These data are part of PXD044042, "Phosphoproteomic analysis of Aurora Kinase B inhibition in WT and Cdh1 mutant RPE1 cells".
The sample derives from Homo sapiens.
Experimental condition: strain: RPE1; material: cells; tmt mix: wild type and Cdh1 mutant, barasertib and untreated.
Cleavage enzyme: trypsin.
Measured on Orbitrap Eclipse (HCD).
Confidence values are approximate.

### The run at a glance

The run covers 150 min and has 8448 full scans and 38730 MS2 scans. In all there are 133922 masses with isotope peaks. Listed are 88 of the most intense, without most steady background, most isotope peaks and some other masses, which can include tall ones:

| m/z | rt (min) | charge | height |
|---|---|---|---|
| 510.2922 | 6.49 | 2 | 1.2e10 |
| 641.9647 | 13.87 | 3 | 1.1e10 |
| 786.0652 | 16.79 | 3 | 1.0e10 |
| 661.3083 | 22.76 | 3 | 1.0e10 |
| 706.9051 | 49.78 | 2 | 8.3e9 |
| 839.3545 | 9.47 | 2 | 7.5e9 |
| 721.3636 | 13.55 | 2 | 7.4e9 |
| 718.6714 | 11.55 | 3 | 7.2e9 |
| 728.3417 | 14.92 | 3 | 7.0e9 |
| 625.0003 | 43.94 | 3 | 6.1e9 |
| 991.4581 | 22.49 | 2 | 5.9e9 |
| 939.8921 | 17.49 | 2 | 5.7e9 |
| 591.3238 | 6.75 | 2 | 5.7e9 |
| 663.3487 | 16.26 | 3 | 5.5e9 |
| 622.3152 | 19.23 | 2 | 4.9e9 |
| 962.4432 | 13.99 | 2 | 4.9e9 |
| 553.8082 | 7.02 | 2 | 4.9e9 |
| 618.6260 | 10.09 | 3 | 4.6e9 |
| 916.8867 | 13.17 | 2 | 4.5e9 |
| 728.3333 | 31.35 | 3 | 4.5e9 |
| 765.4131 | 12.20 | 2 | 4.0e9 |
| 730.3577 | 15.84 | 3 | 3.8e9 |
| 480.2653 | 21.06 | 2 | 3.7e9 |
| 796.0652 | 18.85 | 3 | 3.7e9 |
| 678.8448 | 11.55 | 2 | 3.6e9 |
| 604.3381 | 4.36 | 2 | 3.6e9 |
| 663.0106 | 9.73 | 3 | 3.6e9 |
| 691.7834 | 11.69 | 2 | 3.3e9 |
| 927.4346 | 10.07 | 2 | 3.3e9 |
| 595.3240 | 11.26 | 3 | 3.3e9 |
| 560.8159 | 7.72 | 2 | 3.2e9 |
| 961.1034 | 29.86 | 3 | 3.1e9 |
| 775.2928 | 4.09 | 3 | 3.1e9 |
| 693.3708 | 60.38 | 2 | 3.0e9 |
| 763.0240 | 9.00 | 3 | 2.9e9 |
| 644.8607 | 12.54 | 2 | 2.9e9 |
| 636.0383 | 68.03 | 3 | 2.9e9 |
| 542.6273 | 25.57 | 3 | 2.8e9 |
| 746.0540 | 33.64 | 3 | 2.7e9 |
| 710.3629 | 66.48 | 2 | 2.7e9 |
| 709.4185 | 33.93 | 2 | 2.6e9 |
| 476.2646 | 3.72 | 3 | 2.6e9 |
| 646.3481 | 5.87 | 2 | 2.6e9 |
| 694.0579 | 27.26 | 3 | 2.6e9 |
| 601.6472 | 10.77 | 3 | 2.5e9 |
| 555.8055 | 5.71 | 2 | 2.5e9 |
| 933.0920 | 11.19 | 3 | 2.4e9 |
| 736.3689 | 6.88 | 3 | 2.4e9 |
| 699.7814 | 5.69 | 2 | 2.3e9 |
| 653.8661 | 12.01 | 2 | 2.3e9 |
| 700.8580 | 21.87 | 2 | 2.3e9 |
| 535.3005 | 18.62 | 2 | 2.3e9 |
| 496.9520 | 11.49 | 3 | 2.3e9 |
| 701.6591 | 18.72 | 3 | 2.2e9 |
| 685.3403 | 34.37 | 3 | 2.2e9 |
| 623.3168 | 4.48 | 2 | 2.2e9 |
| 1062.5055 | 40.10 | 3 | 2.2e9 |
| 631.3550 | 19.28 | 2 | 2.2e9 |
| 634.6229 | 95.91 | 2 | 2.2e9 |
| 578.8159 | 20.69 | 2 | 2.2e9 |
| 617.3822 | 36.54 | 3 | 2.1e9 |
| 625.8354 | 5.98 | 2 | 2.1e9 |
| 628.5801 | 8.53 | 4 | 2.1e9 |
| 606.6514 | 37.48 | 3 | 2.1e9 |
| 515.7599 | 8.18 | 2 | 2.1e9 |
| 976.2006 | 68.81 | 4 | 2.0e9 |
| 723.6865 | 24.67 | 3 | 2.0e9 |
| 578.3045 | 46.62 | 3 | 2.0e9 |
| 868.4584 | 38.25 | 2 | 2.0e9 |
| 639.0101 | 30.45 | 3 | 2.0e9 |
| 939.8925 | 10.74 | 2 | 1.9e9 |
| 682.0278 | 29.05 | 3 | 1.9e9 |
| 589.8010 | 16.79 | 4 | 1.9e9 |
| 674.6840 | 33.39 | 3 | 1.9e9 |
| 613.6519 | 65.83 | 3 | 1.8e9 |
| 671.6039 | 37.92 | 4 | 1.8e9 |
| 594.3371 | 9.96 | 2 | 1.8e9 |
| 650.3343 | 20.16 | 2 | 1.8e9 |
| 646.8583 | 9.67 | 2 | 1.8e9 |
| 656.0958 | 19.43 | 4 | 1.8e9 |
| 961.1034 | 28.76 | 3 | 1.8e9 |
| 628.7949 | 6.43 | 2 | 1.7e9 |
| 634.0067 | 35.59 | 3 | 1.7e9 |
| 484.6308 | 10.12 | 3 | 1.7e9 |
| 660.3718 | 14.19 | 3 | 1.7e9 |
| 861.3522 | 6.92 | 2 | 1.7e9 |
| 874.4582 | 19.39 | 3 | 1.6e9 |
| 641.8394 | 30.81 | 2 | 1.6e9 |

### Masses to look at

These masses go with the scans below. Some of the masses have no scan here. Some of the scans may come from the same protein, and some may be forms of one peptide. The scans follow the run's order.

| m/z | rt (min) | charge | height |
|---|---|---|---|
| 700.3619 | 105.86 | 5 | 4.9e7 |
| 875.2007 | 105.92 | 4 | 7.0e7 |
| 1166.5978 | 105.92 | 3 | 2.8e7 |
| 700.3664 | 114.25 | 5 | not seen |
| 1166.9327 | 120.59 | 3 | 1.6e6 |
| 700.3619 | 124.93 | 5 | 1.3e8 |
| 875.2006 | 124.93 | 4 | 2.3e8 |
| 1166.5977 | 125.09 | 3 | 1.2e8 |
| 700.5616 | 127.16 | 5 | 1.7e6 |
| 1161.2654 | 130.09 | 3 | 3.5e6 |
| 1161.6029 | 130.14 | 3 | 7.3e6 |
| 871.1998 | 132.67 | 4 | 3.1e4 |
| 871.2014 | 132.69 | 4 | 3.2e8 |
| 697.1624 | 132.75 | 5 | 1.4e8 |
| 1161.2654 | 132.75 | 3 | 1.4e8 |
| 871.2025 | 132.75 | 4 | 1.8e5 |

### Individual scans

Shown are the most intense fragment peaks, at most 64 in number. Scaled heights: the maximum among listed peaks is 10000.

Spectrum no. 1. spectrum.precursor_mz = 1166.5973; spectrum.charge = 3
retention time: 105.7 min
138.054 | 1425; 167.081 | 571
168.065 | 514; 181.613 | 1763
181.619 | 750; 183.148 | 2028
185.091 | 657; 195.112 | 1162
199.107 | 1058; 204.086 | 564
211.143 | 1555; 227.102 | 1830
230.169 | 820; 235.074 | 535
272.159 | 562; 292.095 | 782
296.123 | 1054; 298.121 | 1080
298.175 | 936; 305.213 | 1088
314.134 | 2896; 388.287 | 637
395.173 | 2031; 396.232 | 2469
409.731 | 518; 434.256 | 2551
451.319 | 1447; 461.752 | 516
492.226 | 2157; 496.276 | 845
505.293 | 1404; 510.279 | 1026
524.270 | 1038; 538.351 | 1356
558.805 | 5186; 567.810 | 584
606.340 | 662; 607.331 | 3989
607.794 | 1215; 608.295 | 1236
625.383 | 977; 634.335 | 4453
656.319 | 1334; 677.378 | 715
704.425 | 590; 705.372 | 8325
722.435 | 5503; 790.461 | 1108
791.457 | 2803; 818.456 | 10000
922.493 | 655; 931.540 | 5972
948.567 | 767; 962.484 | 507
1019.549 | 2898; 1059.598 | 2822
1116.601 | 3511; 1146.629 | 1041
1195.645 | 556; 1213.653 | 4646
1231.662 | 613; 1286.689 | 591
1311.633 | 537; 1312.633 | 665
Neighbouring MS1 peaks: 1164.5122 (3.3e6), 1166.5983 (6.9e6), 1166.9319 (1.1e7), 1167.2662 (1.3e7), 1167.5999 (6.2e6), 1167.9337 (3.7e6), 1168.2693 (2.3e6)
Labelled peaks: 451.32 [y1+ +K(+304.21)], 538.35 [y2+ +S], 625.38 [y3+ +S], 722.44 [y4+ +P], 607.79 [y8++], 1311.63 [y9+ +P], 656.32 [y9++], 434.26 [b1+ +(+304.21)-E], 505.29 [b2+ +A], 634.34 [b3+ +E], 705.37 [b4+ +A], 818.46 [b5+ +L], 931.54 [b6+ +L], 1059.60 [b7+ +Q], 1146.63 [b8+ +S], 704.43 [y4-H2O+], 791.46 [y5-H3PO4+], 396.23 [y5-H3PO4++], 922.49 [y6-H3PO4+], 461.75 [y6-H3PO4++], 1019.55 [y7-H3PO4+], 510.28 [y7-H3PO4++], 1116.60 [y8-H3PO4+], 558.81 [y8-H3PO4++], 1213.65 [y9-H3PO4+], 607.33 [y9-H3PO4++], 1286.69 [b10-CH4SO+], 606.34 [a3+], 677.38 [a4+], 790.46 [a5+], 167.08 [int(SP-H2O)], 183.15 [int(PI-CO)], 185.09 [int(SP)], 195.11 [int(PP)], 199.11 [int(TP)], 211.14 [int(PI)], 227.10 [int(PE)], 235.07 [int(SM(+15.99))], 272.16 [int(GLT)], 292.10 [int(SM(+15.99)G)], 296.12 [int(PES-H2O)], 298.18 [int(SPI)], 314.13 [int(PES)], 524.27 [int(PESPI)], 305.21 [tag ion], 608.30 [y8++ isotope], 1312.63 [y9+ isotope]
Best candidate: (+304.21)-EAEALLQSM(+15.99)GLTPESPIVPPPMS(+79.97)PSSK(+304.21) [0.99]
From: Isoform 2B of Cytoplasmic dynein 1 intermediate chain 2 (DYNC1I2, Q13409-2)

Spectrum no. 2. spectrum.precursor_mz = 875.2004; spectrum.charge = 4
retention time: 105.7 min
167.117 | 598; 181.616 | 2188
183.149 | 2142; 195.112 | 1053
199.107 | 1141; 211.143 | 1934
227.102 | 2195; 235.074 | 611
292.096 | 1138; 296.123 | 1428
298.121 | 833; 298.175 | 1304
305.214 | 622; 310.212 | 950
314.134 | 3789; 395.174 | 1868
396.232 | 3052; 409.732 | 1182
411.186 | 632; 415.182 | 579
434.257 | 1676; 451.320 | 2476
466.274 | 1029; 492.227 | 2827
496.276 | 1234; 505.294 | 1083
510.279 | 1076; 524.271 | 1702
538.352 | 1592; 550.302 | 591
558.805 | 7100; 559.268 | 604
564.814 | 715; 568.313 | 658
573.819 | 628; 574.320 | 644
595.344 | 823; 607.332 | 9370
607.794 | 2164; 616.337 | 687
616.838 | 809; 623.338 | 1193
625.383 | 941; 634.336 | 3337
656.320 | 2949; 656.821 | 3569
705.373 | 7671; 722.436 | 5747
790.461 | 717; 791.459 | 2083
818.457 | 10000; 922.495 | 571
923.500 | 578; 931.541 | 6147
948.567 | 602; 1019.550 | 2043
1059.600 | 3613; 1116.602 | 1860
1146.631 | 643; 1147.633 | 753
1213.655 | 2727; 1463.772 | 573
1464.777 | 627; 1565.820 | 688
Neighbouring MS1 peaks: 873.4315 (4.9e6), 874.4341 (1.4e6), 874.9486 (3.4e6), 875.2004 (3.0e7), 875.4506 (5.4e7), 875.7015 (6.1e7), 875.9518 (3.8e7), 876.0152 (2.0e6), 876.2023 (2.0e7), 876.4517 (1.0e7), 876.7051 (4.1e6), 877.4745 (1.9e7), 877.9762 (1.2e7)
Same neutral mass as scan 1, at another charge and at about the same time. Recurring here: that scan's b7+, b8+, y1+, y2+, y3+, y4+, y8++ and y9++.
Labelled peaks: 451.32 [y1+ +K(+304.21)], 538.35 [y2+ +S], 625.38 [y3+ +S], 722.44 [y4+ +P], 559.27 [y7++ +PMS(+79.97)], 607.79 [y8++ +P], 656.32 [y9++ +P], 434.26 [b1+ +(+304.21)-E], 505.29 [b2+ +A], 634.34 [b3+ +E], 705.37 [b4+ +A], 818.46 [b5+ +L], 931.54 [b6+ +L], 1059.60 [b7+ +Q], 1146.63 [b8+ +S], 1463.77 [b11+ +M(+15.99)GL], 791.46 [y5-H3PO4+], 396.23 [y5-H3PO4++], 922.50 [y6-H3PO4+], 1019.55 [y7-H3PO4+], 510.28 [y7-H3PO4++], 1116.60 [y8-H3PO4+], 558.81 [y8-H3PO4++], 1213.66 [y9-H3PO4+], 607.33 [y9-H3PO4++], 790.46 [a5+], 167.12 [int(PP-CO)], 183.15 [int(PI-CO)], 195.11 [int(PP)], 199.11 [int(TP)], 211.14 [int(PI)], 227.10 [int(PE)], 235.07 [int(SM(+15.99))], 292.10 [int(SM(+15.99)G)], 296.12 [int(PES-H2O)], 298.18 [int(SPI)], 310.21 [int(PIV)], 314.13 [int(PES)], 411.19 [int(PESP)], 415.18 [int(TPES)], 524.27 [int(PESPI)], 623.34 [int(PESPIV)], 305.21 [tag ion], 656.82 [y9++ isotope], 923.50 [y6-H3PO4+ isotope], 1147.63 [b8+ isotope], 1464.78 [b11+ isotope]
Best candidate: (+304.21)-EAEALLQSM(+15.99)GLTPESPIVPPPMS(+79.97)PSSK(+304.21) [0.99]
From: Isoform 2B of Cytoplasmic dynein 1 intermediate chain 2 (DYNC1I2, Q13409-2)

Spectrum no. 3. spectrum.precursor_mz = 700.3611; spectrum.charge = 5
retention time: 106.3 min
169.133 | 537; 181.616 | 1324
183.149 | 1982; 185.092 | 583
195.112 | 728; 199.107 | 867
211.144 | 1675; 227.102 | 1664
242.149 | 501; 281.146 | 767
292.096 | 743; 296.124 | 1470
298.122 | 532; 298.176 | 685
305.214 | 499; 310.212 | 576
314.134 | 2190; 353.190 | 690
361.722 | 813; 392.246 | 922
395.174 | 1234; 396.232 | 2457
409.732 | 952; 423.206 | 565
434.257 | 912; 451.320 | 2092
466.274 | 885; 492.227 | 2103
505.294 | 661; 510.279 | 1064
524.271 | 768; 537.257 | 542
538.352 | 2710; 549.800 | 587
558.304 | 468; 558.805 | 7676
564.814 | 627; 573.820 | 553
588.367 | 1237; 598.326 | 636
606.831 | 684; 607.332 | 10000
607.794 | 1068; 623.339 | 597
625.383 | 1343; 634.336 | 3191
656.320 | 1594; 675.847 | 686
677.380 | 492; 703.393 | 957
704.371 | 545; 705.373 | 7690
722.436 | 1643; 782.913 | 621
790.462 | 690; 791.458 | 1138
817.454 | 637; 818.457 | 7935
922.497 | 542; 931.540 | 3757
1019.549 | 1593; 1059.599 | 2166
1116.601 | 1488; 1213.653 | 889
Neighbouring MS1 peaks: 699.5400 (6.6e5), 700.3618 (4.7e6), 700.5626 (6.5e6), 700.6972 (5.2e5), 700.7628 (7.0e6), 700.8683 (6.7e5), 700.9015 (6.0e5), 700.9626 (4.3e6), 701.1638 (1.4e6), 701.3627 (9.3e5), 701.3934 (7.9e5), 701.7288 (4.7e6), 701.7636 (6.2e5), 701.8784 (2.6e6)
Same neutral mass as scan 1, in a different charge state. Shared peaks include scan 1's b6+, b7+, y1+, y2+, y3+, y4+, y8++ and y9++.
Labelled peaks: 451.32 [y1+ +K(+304.21)], 538.35 [y2+ +S], 625.38 [y3+ +S], 722.44 [y4+ +P], 361.72 [y4++], 607.79 [y8++], 656.32 [y9++ +P], 434.26 [b1+ +(+304.21)-E], 505.29 [b2+ +A], 634.34 [b3+ +E], 705.37 [b4+ +A], 818.46 [b5+ +L], 931.54 [b6+ +L], 1059.60 [b7+ +Q], 791.46 [y5-H3PO4+], 396.23 [y5-H3PO4++], 922.50 [y6-H3PO4+], 1019.55 [y7-H3PO4+], 510.28 [y7-H3PO4++], 1116.60 [y8-H3PO4+], 558.81 [y8-H3PO4++], 1213.65 [y9-H3PO4+], 607.33 [y9-H3PO4++], 677.38 [a4+], 790.46 [a5+], 183.15 [int(PI-CO)], 185.09 [int(SP)], 195.11 [int(PP)], 199.11 [int(TP)], 211.14 [int(PI)], 227.10 [int(PE)], 242.15 [int(LQ)], 292.10 [int(SM(+15.99)G)], 296.12 [int(PES-H2O)], 298.18 [int(SPI)], 310.21 [int(PIV)], 314.13 [int(PES)], 423.21 [int(PPPM)], 524.27 [int(PESPI)], 623.34 [int(PESPIV)], 305.21 [tag ion]
Best candidate: (+304.21)-EAEALLQSM(+15.99)GLTPESPIVPPPMS(+79.97)PSSK(+304.21) [0.99]
From: Isoform 2B of Cytoplasmic dynein 1 intermediate chain 2 (DYNC1I2, Q13409-2)

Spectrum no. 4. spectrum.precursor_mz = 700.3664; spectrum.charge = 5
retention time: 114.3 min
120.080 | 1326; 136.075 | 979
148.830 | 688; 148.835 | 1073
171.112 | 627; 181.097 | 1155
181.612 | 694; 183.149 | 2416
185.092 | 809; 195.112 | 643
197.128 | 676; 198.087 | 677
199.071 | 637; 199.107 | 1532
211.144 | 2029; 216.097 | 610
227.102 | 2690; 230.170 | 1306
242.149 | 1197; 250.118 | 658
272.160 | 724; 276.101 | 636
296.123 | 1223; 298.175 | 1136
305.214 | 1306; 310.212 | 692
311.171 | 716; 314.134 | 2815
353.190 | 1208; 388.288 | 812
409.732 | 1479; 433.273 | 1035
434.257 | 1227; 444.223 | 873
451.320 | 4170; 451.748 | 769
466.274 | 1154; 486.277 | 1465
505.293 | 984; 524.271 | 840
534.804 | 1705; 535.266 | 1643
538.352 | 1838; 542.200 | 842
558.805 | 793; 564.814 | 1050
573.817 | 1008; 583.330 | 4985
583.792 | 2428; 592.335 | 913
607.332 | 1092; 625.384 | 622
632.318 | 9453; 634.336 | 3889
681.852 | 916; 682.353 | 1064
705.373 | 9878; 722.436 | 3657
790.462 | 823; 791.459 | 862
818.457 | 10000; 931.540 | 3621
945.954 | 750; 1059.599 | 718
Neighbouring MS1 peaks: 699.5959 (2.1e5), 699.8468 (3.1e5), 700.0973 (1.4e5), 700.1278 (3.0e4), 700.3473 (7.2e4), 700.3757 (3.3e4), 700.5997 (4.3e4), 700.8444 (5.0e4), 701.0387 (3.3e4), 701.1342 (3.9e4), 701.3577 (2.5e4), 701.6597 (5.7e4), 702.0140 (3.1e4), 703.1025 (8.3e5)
The same neutral mass as scan 2, at another charge, but 9 min later. Recurring here: scan 2's b4+, b5+, b6+, b7+, y1+, y2+, y3+ and y4+.
Labelled peaks: 451.32 [y1+ +K(+304.21)], 538.35 [y2+ +S], 625.38 [y3+ +S], 722.44 [y4+ +P], 434.26 [b1+ +(+304.21)-E], 505.29 [b2+ +A], 634.34 [b3+ +E], 705.37 [b4+ +A], 818.46 [b5+ +L], 931.54 [b6+ +L], 1059.60 [b7+ +Q], 791.46 [y5-H3PO4+], 558.81 [y8-H3PO4++], 607.33 [y9-H3PO4++], 790.46 [a5+], 272.16 [int(GLT)], 296.12 [int(PES-H2O)], 298.18 [int(SPI)], 310.21 [int(PIV)], 314.13 [int(PES)], 524.27 [int(PESPI)], 305.21 [tag ion]
Best candidate: (+304.21)-EAEALLQSM(+15.99)GLTPESPIVPPPMS(+79.97)PSSK(+304.21) [0.80] / something else [0.20]
From: Isoform 2B of Cytoplasmic dynein 1 intermediate chain 2 (DYNC1I2, Q13409-2), if the peptide is right

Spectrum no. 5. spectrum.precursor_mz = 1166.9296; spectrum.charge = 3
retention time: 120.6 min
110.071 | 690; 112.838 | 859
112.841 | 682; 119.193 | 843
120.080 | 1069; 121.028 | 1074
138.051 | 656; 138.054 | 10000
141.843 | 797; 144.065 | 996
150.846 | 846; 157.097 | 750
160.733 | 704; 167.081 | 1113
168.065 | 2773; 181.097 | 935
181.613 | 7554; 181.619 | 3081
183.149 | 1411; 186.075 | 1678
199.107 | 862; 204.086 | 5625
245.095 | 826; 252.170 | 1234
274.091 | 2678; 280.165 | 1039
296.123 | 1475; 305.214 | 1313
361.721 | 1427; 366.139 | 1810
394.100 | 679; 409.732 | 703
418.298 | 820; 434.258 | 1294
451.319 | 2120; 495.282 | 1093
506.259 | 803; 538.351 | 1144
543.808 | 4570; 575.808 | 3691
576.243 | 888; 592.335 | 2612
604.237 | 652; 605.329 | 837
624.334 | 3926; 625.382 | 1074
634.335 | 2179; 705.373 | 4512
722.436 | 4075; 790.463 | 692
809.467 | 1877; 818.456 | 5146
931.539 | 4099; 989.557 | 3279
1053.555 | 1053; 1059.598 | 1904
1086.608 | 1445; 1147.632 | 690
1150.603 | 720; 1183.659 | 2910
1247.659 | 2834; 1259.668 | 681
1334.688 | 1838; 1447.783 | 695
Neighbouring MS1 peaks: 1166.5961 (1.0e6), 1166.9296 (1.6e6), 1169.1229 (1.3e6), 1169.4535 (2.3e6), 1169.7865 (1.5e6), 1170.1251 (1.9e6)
Labelled peaks: 451.32 [y1+ +K(+304.21)], 538.35 [y2+ +S], 625.38 [y3+ +S], 722.44 [y4+ +P], 361.72 [y4++], 809.47 [y5+ +S], 1053.56 [y7+ +PM(+15.99)], 1150.60 [y8+ +P], 575.81 [y8++], 1247.66 [y9+ +P], 624.33 [y9++], 434.26 [b1+ +(+304.21)-E], 634.34 [b3+ +AE], 705.37 [b4+ +A], 818.46 [b5+ +L], 931.54 [b6+ +L], 1059.60 [b7+ +Q], 1334.69 [b10+ +SMG], 1447.78 [b11+ +L], 989.56 [y7-CH4SO+], 1086.61 [y8-CH4SO+], 543.81 [y8-CH4SO++], 1183.66 [y9-CH4SO+], 592.34 [y9-CH4SO++], 1259.67 [b9-H2O+], 790.46 [a5+], 394.10 [int(PES(+79.97))], 604.24 [int(PES(+79.97)PI)], 305.21 [tag ion]
Best candidate: (+304.21)-EAEALLQSMGLTPES(+79.97)PIVPPPM(+15.99)SPSSK(+304.21) as its M+1 isotope [0.60] / (+304.21)-EAEALLQSMGLT(+79.97)PESPIVPPPM(+15.99)SPSSK(+304.21) as its M+1 isotope [0.35]
Same sequence; the site is what is uncertain.
From: Isoform 2B of Cytoplasmic dynein 1 intermediate chain 2 (DYNC1I2, Q13409-2)

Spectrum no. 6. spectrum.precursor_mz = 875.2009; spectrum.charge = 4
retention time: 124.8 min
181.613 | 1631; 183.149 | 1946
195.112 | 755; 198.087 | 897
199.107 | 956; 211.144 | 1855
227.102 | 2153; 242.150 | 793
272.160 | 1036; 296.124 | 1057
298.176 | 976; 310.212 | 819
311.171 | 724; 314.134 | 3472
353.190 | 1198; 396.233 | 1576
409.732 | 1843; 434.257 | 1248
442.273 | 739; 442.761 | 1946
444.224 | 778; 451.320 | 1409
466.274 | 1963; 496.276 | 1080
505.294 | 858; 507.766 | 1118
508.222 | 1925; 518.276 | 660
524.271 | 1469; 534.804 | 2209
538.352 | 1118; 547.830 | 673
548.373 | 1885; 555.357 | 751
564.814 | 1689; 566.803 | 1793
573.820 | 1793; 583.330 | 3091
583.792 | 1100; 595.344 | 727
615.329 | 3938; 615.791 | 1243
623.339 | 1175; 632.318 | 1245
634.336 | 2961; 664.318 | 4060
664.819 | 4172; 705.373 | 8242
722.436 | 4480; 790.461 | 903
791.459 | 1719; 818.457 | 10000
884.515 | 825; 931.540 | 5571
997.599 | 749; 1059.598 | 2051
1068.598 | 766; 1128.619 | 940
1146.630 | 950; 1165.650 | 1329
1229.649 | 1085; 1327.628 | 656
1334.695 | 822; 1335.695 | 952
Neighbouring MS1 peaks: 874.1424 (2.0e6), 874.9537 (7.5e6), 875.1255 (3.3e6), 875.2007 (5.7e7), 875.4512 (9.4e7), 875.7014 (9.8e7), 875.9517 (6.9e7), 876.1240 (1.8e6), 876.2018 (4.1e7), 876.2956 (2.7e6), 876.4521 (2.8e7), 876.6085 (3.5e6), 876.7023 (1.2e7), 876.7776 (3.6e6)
Same precursor as scan 2, but 19 min later. A modification may sit on another residue here, which would move the fragments between the two sites. Recurring here: scan 2's b4+, b5+, b6+, b7+, b8+, y1+, y2+ and y4+.
Labelled peaks: 451.32 [y1+ +K(+304.21)], 538.35 [y2+ +S], 722.44 [y4+ +PS], 615.79 [y8++], 1327.63 [y9+ +P], 664.32 [y9++], 434.26 [b1+ +(+304.21)-E], 505.29 [b2+ +A], 634.34 [b3+ +E], 705.37 [b4+ +A], 818.46 [b5+ +L], 931.54 [b6+ +L], 1059.60 [b7+ +Q], 1146.63 [b8+ +S], 1334.70 [b10+ +MG], 791.46 [y5-H3PO4+], 396.23 [y5-H3PO4++], 518.28 [y7-H3PO4++], 566.80 [y8-H3PO4++], 583.79 [y8-CH4SO++], 1229.65 [y9-H3PO4+], 615.33 [y9-H3PO4++], 632.32 [y9-CH4SO++], 1128.62 [b8-H2O+], 790.46 [a5+], 183.15 [int(PI-CO)], 195.11 [int(PP)], 199.11 [int(TP)], 211.14 [int(PI)], 227.10 [int(PE)], 242.15 [int(LQ)], 272.16 [int(GLT)], 296.12 [int(PES-H2O)], 298.18 [int(SPI)], 310.21 [int(PIV)], 314.13 [int(PES)], 524.27 [int(PESPI)], 623.34 [int(PESPIV)], 664.82 [y9++ isotope], 1335.70 [b10+ isotope]
Best candidate: (+304.21)-EAEALLQSMGLTPESPIVPPPM(+15.99)S(+79.97)PSSK(+304.21) [0.99]
From: Isoform 2B of Cytoplasmic dynein 1 intermediate chain 2 (DYNC1I2, Q13409-2)

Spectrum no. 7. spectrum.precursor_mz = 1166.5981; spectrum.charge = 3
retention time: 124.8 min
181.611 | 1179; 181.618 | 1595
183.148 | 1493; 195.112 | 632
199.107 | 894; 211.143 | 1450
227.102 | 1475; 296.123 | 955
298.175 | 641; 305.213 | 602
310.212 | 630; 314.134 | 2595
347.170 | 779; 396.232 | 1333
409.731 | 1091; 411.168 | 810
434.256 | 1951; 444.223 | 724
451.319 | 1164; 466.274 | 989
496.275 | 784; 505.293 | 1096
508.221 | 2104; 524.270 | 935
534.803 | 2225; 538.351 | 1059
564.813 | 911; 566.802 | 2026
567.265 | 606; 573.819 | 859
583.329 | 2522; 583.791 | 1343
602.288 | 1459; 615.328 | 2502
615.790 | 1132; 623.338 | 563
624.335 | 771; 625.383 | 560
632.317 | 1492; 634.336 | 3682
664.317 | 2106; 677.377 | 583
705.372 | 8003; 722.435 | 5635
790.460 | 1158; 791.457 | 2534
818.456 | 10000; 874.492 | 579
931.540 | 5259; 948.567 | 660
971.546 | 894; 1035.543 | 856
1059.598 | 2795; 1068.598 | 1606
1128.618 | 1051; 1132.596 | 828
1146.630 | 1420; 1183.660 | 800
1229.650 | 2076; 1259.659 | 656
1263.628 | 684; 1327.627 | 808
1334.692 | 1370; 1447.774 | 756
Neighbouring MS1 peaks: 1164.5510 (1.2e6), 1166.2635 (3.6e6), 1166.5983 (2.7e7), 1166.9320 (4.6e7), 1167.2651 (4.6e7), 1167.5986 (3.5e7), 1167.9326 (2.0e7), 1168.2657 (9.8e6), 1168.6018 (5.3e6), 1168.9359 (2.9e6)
Same neutral mass as scan 2, in a different charge state, but 19 min later. A modification may sit on another residue here, which would move the fragments between the two sites. Shared peaks include that scan's b5+, b6+, b7+, b8+, y1+, y2+, y3+ and y4+.
Labelled peaks: 451.32 [y1+ +K(+304.21)], 538.35 [y2+ +S], 625.38 [y3+ +S], 722.44 [y4+ +P], 567.27 [y7++ +PM(+15.99)S(+79.97)], 615.79 [y8++ +P], 1327.63 [y9+ +P], 664.32 [y9++], 434.26 [b1+ +(+304.21)-E], 505.29 [b2+ +A], 634.34 [b3+ +E], 705.37 [b4+ +A], 818.46 [b5+ +L], 931.54 [b6+ +L], 1059.60 [b7+ +Q], 1146.63 [b8+ +S], 1334.69 [b10+ +MG], 1447.77 [b11+ +L], 791.46 [y5-H3PO4+], 396.23 [y5-H3PO4++], 1035.54 [y7-H3PO4+], 1132.60 [y8-H3PO4+], 566.80 [y8-H3PO4++], 583.79 [y8-CH4SO++], 1229.65 [y9-H3PO4+], 1263.63 [y9-CH4SO+], 615.33 [y9-H3PO4++], 632.32 [y9-CH4SO++], 1128.62 [b8-H2O+], 1259.66 [b9-H2O+], 677.38 [a4+], 790.46 [a5+], 183.15 [int(PI-CO)], 195.11 [int(PP)], 199.11 [int(TP)], 211.14 [int(PI)], 227.10 [int(PE)], 296.12 [int(PES-H2O)], 298.18 [int(SPI)], 310.21 [int(PIV)], 314.13 [int(PES)], 524.27 [int(PESPI)], 623.34 [int(PESPIV)], 305.21 [tag ion]
Best candidate: (+304.21)-EAEALLQSMGLTPESPIVPPPM(+15.99)S(+79.97)PSSK(+304.21) [0.99]
From: Isoform 2B of Cytoplasmic dynein 1 intermediate chain 2 (DYNC1I2, Q13409-2)

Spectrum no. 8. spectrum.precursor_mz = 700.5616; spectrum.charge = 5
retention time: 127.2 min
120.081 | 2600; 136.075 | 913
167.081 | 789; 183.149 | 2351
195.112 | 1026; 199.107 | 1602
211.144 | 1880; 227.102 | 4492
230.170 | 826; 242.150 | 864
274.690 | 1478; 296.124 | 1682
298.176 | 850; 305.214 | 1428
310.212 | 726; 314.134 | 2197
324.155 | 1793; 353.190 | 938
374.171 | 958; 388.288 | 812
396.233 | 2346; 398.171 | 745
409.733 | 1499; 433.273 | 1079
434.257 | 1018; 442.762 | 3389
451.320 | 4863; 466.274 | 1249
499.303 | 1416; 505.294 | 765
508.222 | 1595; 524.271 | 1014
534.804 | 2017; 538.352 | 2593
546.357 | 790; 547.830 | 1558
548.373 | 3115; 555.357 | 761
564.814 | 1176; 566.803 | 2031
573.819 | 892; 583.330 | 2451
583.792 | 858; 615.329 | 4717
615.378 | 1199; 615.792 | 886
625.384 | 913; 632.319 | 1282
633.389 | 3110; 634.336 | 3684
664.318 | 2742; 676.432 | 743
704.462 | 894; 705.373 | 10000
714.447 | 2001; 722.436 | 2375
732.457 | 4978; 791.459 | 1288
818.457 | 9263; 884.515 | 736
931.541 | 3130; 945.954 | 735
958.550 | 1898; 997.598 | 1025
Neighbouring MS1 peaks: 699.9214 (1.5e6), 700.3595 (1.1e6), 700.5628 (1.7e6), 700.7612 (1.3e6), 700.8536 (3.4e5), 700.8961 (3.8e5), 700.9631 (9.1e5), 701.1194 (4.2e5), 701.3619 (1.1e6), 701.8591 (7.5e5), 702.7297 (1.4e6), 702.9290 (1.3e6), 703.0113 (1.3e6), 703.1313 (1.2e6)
Labelled peaks: 451.32 [y1+ +K(+304.21)], 538.35 [y2+ +S], 625.38 [y3+ +S], 722.44 [y4+ +P], 615.79 [y8++], 664.32 [y9++ +P], 434.26 [b1+ +(+304.21)-E], 505.29 [b2+ +A], 634.34 [b3+ +E], 705.37 [b4+ +A], 818.46 [b5+ +L], 931.54 [b6+ +L], 791.46 [y5-H3PO4+], 396.23 [y5-H3PO4++], 566.80 [y8-H3PO4++], 583.79 [y8-CH4SO++], 615.33 [y9-H3PO4++], 632.32 [y9-CH4SO++], 183.15 [int(PI-CO)], 195.11 [int(PP)], 199.11 [int(TP)], 211.14 [int(PI)], 227.10 [int(PE)], 242.15 [int(LQ)], 296.12 [int(PES-H2O)], 298.18 [int(SPI)], 310.21 [int(PIV)], 314.13 [int(PES)], 524.27 [int(PESPI)], 305.21 [tag ion]
Best candidate: (+304.21)-EAEALLQSMGLTPESPIVPPPM(+15.99)S(+79.97)PSSK(+304.21) as its M+1 isotope [0.99]
From: Isoform 2B of Cytoplasmic dynein 1 intermediate chain 2 (DYNC1I2, Q13409-2)

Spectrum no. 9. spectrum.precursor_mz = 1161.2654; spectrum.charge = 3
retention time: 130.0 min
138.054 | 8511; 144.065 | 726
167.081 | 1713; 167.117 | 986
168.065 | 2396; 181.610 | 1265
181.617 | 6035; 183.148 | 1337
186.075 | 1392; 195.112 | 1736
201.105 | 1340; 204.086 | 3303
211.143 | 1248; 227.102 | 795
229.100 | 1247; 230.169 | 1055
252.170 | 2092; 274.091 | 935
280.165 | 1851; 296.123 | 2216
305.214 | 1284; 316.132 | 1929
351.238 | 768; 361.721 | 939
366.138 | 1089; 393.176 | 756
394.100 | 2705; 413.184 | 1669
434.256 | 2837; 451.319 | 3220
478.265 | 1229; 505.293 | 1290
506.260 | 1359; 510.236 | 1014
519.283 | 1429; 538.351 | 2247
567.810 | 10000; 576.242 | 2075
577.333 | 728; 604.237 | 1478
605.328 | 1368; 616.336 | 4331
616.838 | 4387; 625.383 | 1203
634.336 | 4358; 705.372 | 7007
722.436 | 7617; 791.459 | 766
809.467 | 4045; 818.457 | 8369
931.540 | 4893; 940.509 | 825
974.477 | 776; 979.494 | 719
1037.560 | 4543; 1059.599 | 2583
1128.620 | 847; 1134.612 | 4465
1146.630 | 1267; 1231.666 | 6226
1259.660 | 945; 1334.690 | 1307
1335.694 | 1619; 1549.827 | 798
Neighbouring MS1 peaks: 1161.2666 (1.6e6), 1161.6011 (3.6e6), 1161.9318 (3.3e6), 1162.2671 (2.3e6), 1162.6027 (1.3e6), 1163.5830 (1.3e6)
Relative to scan 3, this peptide measures about 15.99 Da lighter. The peaks in common include scan 3's b5+, b6+, b7+, y1+, y2+, y3+, y4+ and y4++.
Labelled peaks: 451.32 [y1+ +K(+304.21)], 538.35 [y2+ +S], 625.38 [y3+ +S], 722.44 [y4+ +P], 361.72 [y4++], 809.47 [y5+ +S], 940.51 [y6+ +M], 1037.56 [y7+ +P], 519.28 [y7++], 1134.61 [y8+ +P], 567.81 [y8++], 1231.67 [y9+ +P], 616.34 [y9++], 434.26 [b1+ +(+304.21)-E], 505.29 [b2+ +A], 634.34 [b3+ +E], 705.37 [b4+ +A], 818.46 [b5+ +L], 931.54 [b6+ +L], 1059.60 [b7+ +Q], 1146.63 [b8+ +S], 1334.69 [b10+ +MG], 791.46 [y5-H2O+], 1259.66 [b9-H2O+], 167.12 [int(PP-CO)], 183.15 [int(PI-CO)], 195.11 [int(PP)], 201.11 [int(PM-CO)], 211.14 [int(PI)], 227.10 [int(PE)], 229.10 [int(PM)], 316.13 [int(PMS)], 394.10 [int(PES(+79.97))], 413.18 [int(PPMS)], 510.24 [int(PPPMS)], 604.24 [int(PES(+79.97)PI)], 305.21 [tag ion], 616.84 [y9++ isotope], 1335.69 [b10+ isotope]
Best candidate: (+304.21)-EAEALLQSMGLTPES(+79.97)PIVPPPMSPSSK(+304.21) [0.55] / (+304.21)-EAEALLQSMGLT(+79.97)PESPIVPPPMSPSSK(+304.21) [0.45]
Same sequence; the site is what is uncertain.
From: Isoform 2B of Cytoplasmic dynein 1 intermediate chain 2 (DYNC1I2, Q13409-2)

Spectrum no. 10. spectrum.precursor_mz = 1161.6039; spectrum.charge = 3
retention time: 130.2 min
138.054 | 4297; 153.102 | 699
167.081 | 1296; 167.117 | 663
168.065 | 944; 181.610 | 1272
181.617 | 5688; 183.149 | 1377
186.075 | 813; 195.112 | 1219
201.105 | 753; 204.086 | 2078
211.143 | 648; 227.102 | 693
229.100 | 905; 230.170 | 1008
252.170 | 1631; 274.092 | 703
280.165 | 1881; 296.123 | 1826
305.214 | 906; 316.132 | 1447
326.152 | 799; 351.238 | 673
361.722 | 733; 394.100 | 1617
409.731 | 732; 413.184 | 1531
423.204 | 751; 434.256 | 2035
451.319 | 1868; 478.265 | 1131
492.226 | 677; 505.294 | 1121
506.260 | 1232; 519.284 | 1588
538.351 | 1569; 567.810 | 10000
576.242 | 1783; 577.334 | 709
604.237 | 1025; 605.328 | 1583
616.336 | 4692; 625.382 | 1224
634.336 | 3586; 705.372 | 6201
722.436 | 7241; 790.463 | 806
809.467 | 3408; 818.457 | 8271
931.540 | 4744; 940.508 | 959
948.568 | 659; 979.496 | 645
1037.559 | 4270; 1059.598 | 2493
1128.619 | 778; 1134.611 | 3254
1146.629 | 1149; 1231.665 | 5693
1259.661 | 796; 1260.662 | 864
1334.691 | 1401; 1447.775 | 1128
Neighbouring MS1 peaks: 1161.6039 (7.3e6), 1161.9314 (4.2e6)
Labelled peaks: 451.32 [y1+ +K(+304.21)], 538.35 [y2+ +S], 625.38 [y3+ +S], 722.44 [y4+ +P], 361.72 [y4++], 809.47 [y5+ +S], 940.51 [y6+ +M], 1037.56 [y7+ +P], 519.28 [y7++], 1134.61 [y8+ +P], 567.81 [y8++], 1231.67 [y9+ +P], 616.34 [y9++], 434.26 [b1+ +(+304.21)-E], 505.29 [b2+ +A], 634.34 [b3+ +E], 705.37 [b4+ +A], 818.46 [b5+ +L], 931.54 [b6+ +L], 1059.60 [b7+ +Q], 1146.63 [b8+ +S], 1334.69 [b10+ +MG], 1447.78 [b11+ +L], 1259.66 [b9-H2O+], 790.46 [a5+], 167.12 [int(PP-CO)], 183.15 [int(PI-CO)], 195.11 [int(PP)], 201.11 [int(PM-CO)], 211.14 [int(PI)], 227.10 [int(PE)], 229.10 [int(PM)], 316.13 [int(PMS)], 326.15 [int(PPM)], 394.10 [int(PES(+79.97))], 413.18 [int(PPMS)], 423.20 [int(PPPM)], 604.24 [int(PES(+79.97)PI)], 305.21 [tag ion], 1260.66 [b9-H2O+ isotope]
Best candidate: (+304.21)-EAEALLQSMGLTPES(+79.97)PIVPPPMSPSSK(+304.21) as its M+1 isotope [0.60] / (+304.21)-EAEALLQSMGLT(+79.97)PESPIVPPPMSPSSK(+304.21) as its M+1 isotope [0.35]
Same sequence; the site is what is uncertain.
From: Isoform 2B of Cytoplasmic dynein 1 intermediate chain 2 (DYNC1I2, Q13409-2)

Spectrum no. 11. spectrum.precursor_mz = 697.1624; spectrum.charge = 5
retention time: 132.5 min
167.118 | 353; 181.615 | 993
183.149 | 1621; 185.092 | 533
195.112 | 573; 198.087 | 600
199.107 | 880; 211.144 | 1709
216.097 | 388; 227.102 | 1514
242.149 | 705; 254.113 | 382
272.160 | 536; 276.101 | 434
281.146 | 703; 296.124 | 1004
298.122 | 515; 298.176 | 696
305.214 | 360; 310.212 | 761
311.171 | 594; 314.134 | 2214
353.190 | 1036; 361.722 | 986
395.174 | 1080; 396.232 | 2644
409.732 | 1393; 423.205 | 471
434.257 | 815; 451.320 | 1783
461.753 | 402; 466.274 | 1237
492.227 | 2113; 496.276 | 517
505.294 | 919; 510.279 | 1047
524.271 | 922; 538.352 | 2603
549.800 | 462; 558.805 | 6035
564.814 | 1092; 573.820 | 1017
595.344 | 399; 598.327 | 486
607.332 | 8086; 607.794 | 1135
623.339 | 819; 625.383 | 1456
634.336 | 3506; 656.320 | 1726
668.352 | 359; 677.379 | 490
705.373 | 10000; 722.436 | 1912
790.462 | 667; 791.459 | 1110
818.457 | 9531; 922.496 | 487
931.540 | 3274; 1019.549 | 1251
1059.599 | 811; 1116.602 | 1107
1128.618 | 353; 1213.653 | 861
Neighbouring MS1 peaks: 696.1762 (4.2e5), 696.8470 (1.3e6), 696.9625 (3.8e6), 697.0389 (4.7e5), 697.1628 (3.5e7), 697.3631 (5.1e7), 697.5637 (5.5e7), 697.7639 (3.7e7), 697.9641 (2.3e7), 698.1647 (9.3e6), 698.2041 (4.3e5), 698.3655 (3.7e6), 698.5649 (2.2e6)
Against scan 3, the neutral mass is about 15.99 Da lighter. Shared peaks include that scan's b7+, y1+, y2+, y3+, y4+, y4++, y8++ and y9++.
Labelled peaks: 451.32 [y1+ +K(+304.21)], 538.35 [y2+ +S], 625.38 [y3+ +S], 722.44 [y4+ +P], 361.72 [y4++], 607.79 [y8++], 656.32 [y9++ +P], 434.26 [b1+ +(+304.21)-E], 505.29 [b2+ +A], 634.34 [b3+ +E], 705.37 [b4+ +A], 818.46 [b5+ +L], 931.54 [b6+ +L], 1059.60 [b7+ +Q], 791.46 [y5-H3PO4+], 396.23 [y5-H3PO4++], 922.50 [y6-H3PO4+], 461.75 [y6-H3PO4++], 1019.55 [y7-H3PO4+], 510.28 [y7-H3PO4++], 1116.60 [y8-H3PO4+], 558.81 [y8-H3PO4++], 1213.65 [y9-H3PO4+], 607.33 [y9-H3PO4++], 1128.62 [b8-H2O+], 677.38 [a4+], 790.46 [a5+], 167.12 [int(PP-CO)], 183.15 [int(PI-CO)], 185.09 [int(SP)], 195.11 [int(PP)], 198.09 [int(QS-H2O)], 199.11 [int(TP)], 211.14 [int(PI)], 216.10 [int(QS)], 227.10 [int(PE)], 242.15 [int(LQ)], 272.16 [int(GLT)], 276.10 [int(SMG)], 296.12 [int(PES-H2O)], 298.18 [int(SPI)], 310.21 [int(PIV)], 314.13 [int(PES)], 423.21 [int(PPPM)], 524.27 [int(PESPI)], 623.34 [int(PESPIV)], 305.21 [tag ion]
Best candidate: (+304.21)-EAEALLQSMGLTPESPIVPPPMS(+79.97)PSSK(+304.21) [0.99]
From: Isoform 2B of Cytoplasmic dynein 1 intermediate chain 2 (DYNC1I2, Q13409-2)

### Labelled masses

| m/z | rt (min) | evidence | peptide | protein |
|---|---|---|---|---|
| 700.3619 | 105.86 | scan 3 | (+304.21)-EAEALLQSM(+15.99)GLTPESPIVPPPMS(+79.97)PSSK(+304.21) | DYNC1I2 |
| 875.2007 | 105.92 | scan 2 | (+304.21)-EAEALLQSM(+15.99)GLTPESPIVPPPMS(+79.97)PSSK(+304.21) | DYNC1I2 |
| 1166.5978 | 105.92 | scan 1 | (+304.21)-EAEALLQSM(+15.99)GLTPESPIVPPPMS(+79.97)PSSK(+304.21) | DYNC1I2 |
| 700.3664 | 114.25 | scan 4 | (+304.21)-EAEALLQSM(+15.99)GLTPESPIVPPPMS(+79.97)PSSK(+304.21) (uncertain) | DYNC1I2, if the peptide is right |
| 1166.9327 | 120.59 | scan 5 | (+304.21)-EAEALLQSMGLTPES(+79.97)PIVPPPM(+15.99)SPSSK(+304.21) as its M+1 isotope (site uncertain) | DYNC1I2 |
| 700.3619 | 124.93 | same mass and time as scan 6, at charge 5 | (+304.21)-EAEALLQSMGLTPESPIVPPPM(+15.99)S(+79.97)PSSK(+304.21) | DYNC1I2 |
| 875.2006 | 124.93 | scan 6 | (+304.21)-EAEALLQSMGLTPESPIVPPPM(+15.99)S(+79.97)PSSK(+304.21) | DYNC1I2 |
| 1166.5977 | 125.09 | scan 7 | (+304.21)-EAEALLQSMGLTPESPIVPPPM(+15.99)S(+79.97)PSSK(+304.21) | DYNC1I2 |
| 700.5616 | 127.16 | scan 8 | (+304.21)-EAEALLQSMGLTPESPIVPPPM(+15.99)S(+79.97)PSSK(+304.21) as its M+1 isotope | DYNC1I2 |
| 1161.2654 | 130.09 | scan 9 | (+304.21)-EAEALLQSMGLTPES(+79.97)PIVPPPMSPSSK(+304.21) (site uncertain) | DYNC1I2 |
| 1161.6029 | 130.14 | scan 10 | (+304.21)-EAEALLQSMGLTPES(+79.97)PIVPPPMSPSSK(+304.21) as its M+1 isotope (site uncertain) | DYNC1I2 |
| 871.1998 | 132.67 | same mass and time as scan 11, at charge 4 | (+304.21)-EAEALLQSMGLTPESPIVPPPMS(+79.97)PSSK(+304.21) | DYNC1I2 |
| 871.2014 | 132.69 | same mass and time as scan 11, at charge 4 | (+304.21)-EAEALLQSMGLTPESPIVPPPMS(+79.97)PSSK(+304.21) | DYNC1I2 |
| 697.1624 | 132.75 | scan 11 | (+304.21)-EAEALLQSMGLTPESPIVPPPMS(+79.97)PSSK(+304.21) | DYNC1I2 |
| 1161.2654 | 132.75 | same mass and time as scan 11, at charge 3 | (+304.21)-EAEALLQSMGLTPESPIVPPPMS(+79.97)PSSK(+304.21) | DYNC1I2 |
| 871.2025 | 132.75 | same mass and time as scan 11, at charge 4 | (+304.21)-EAEALLQSMGLTPESPIVPPPMS(+79.97)PSSK(+304.21) | DYNC1I2 |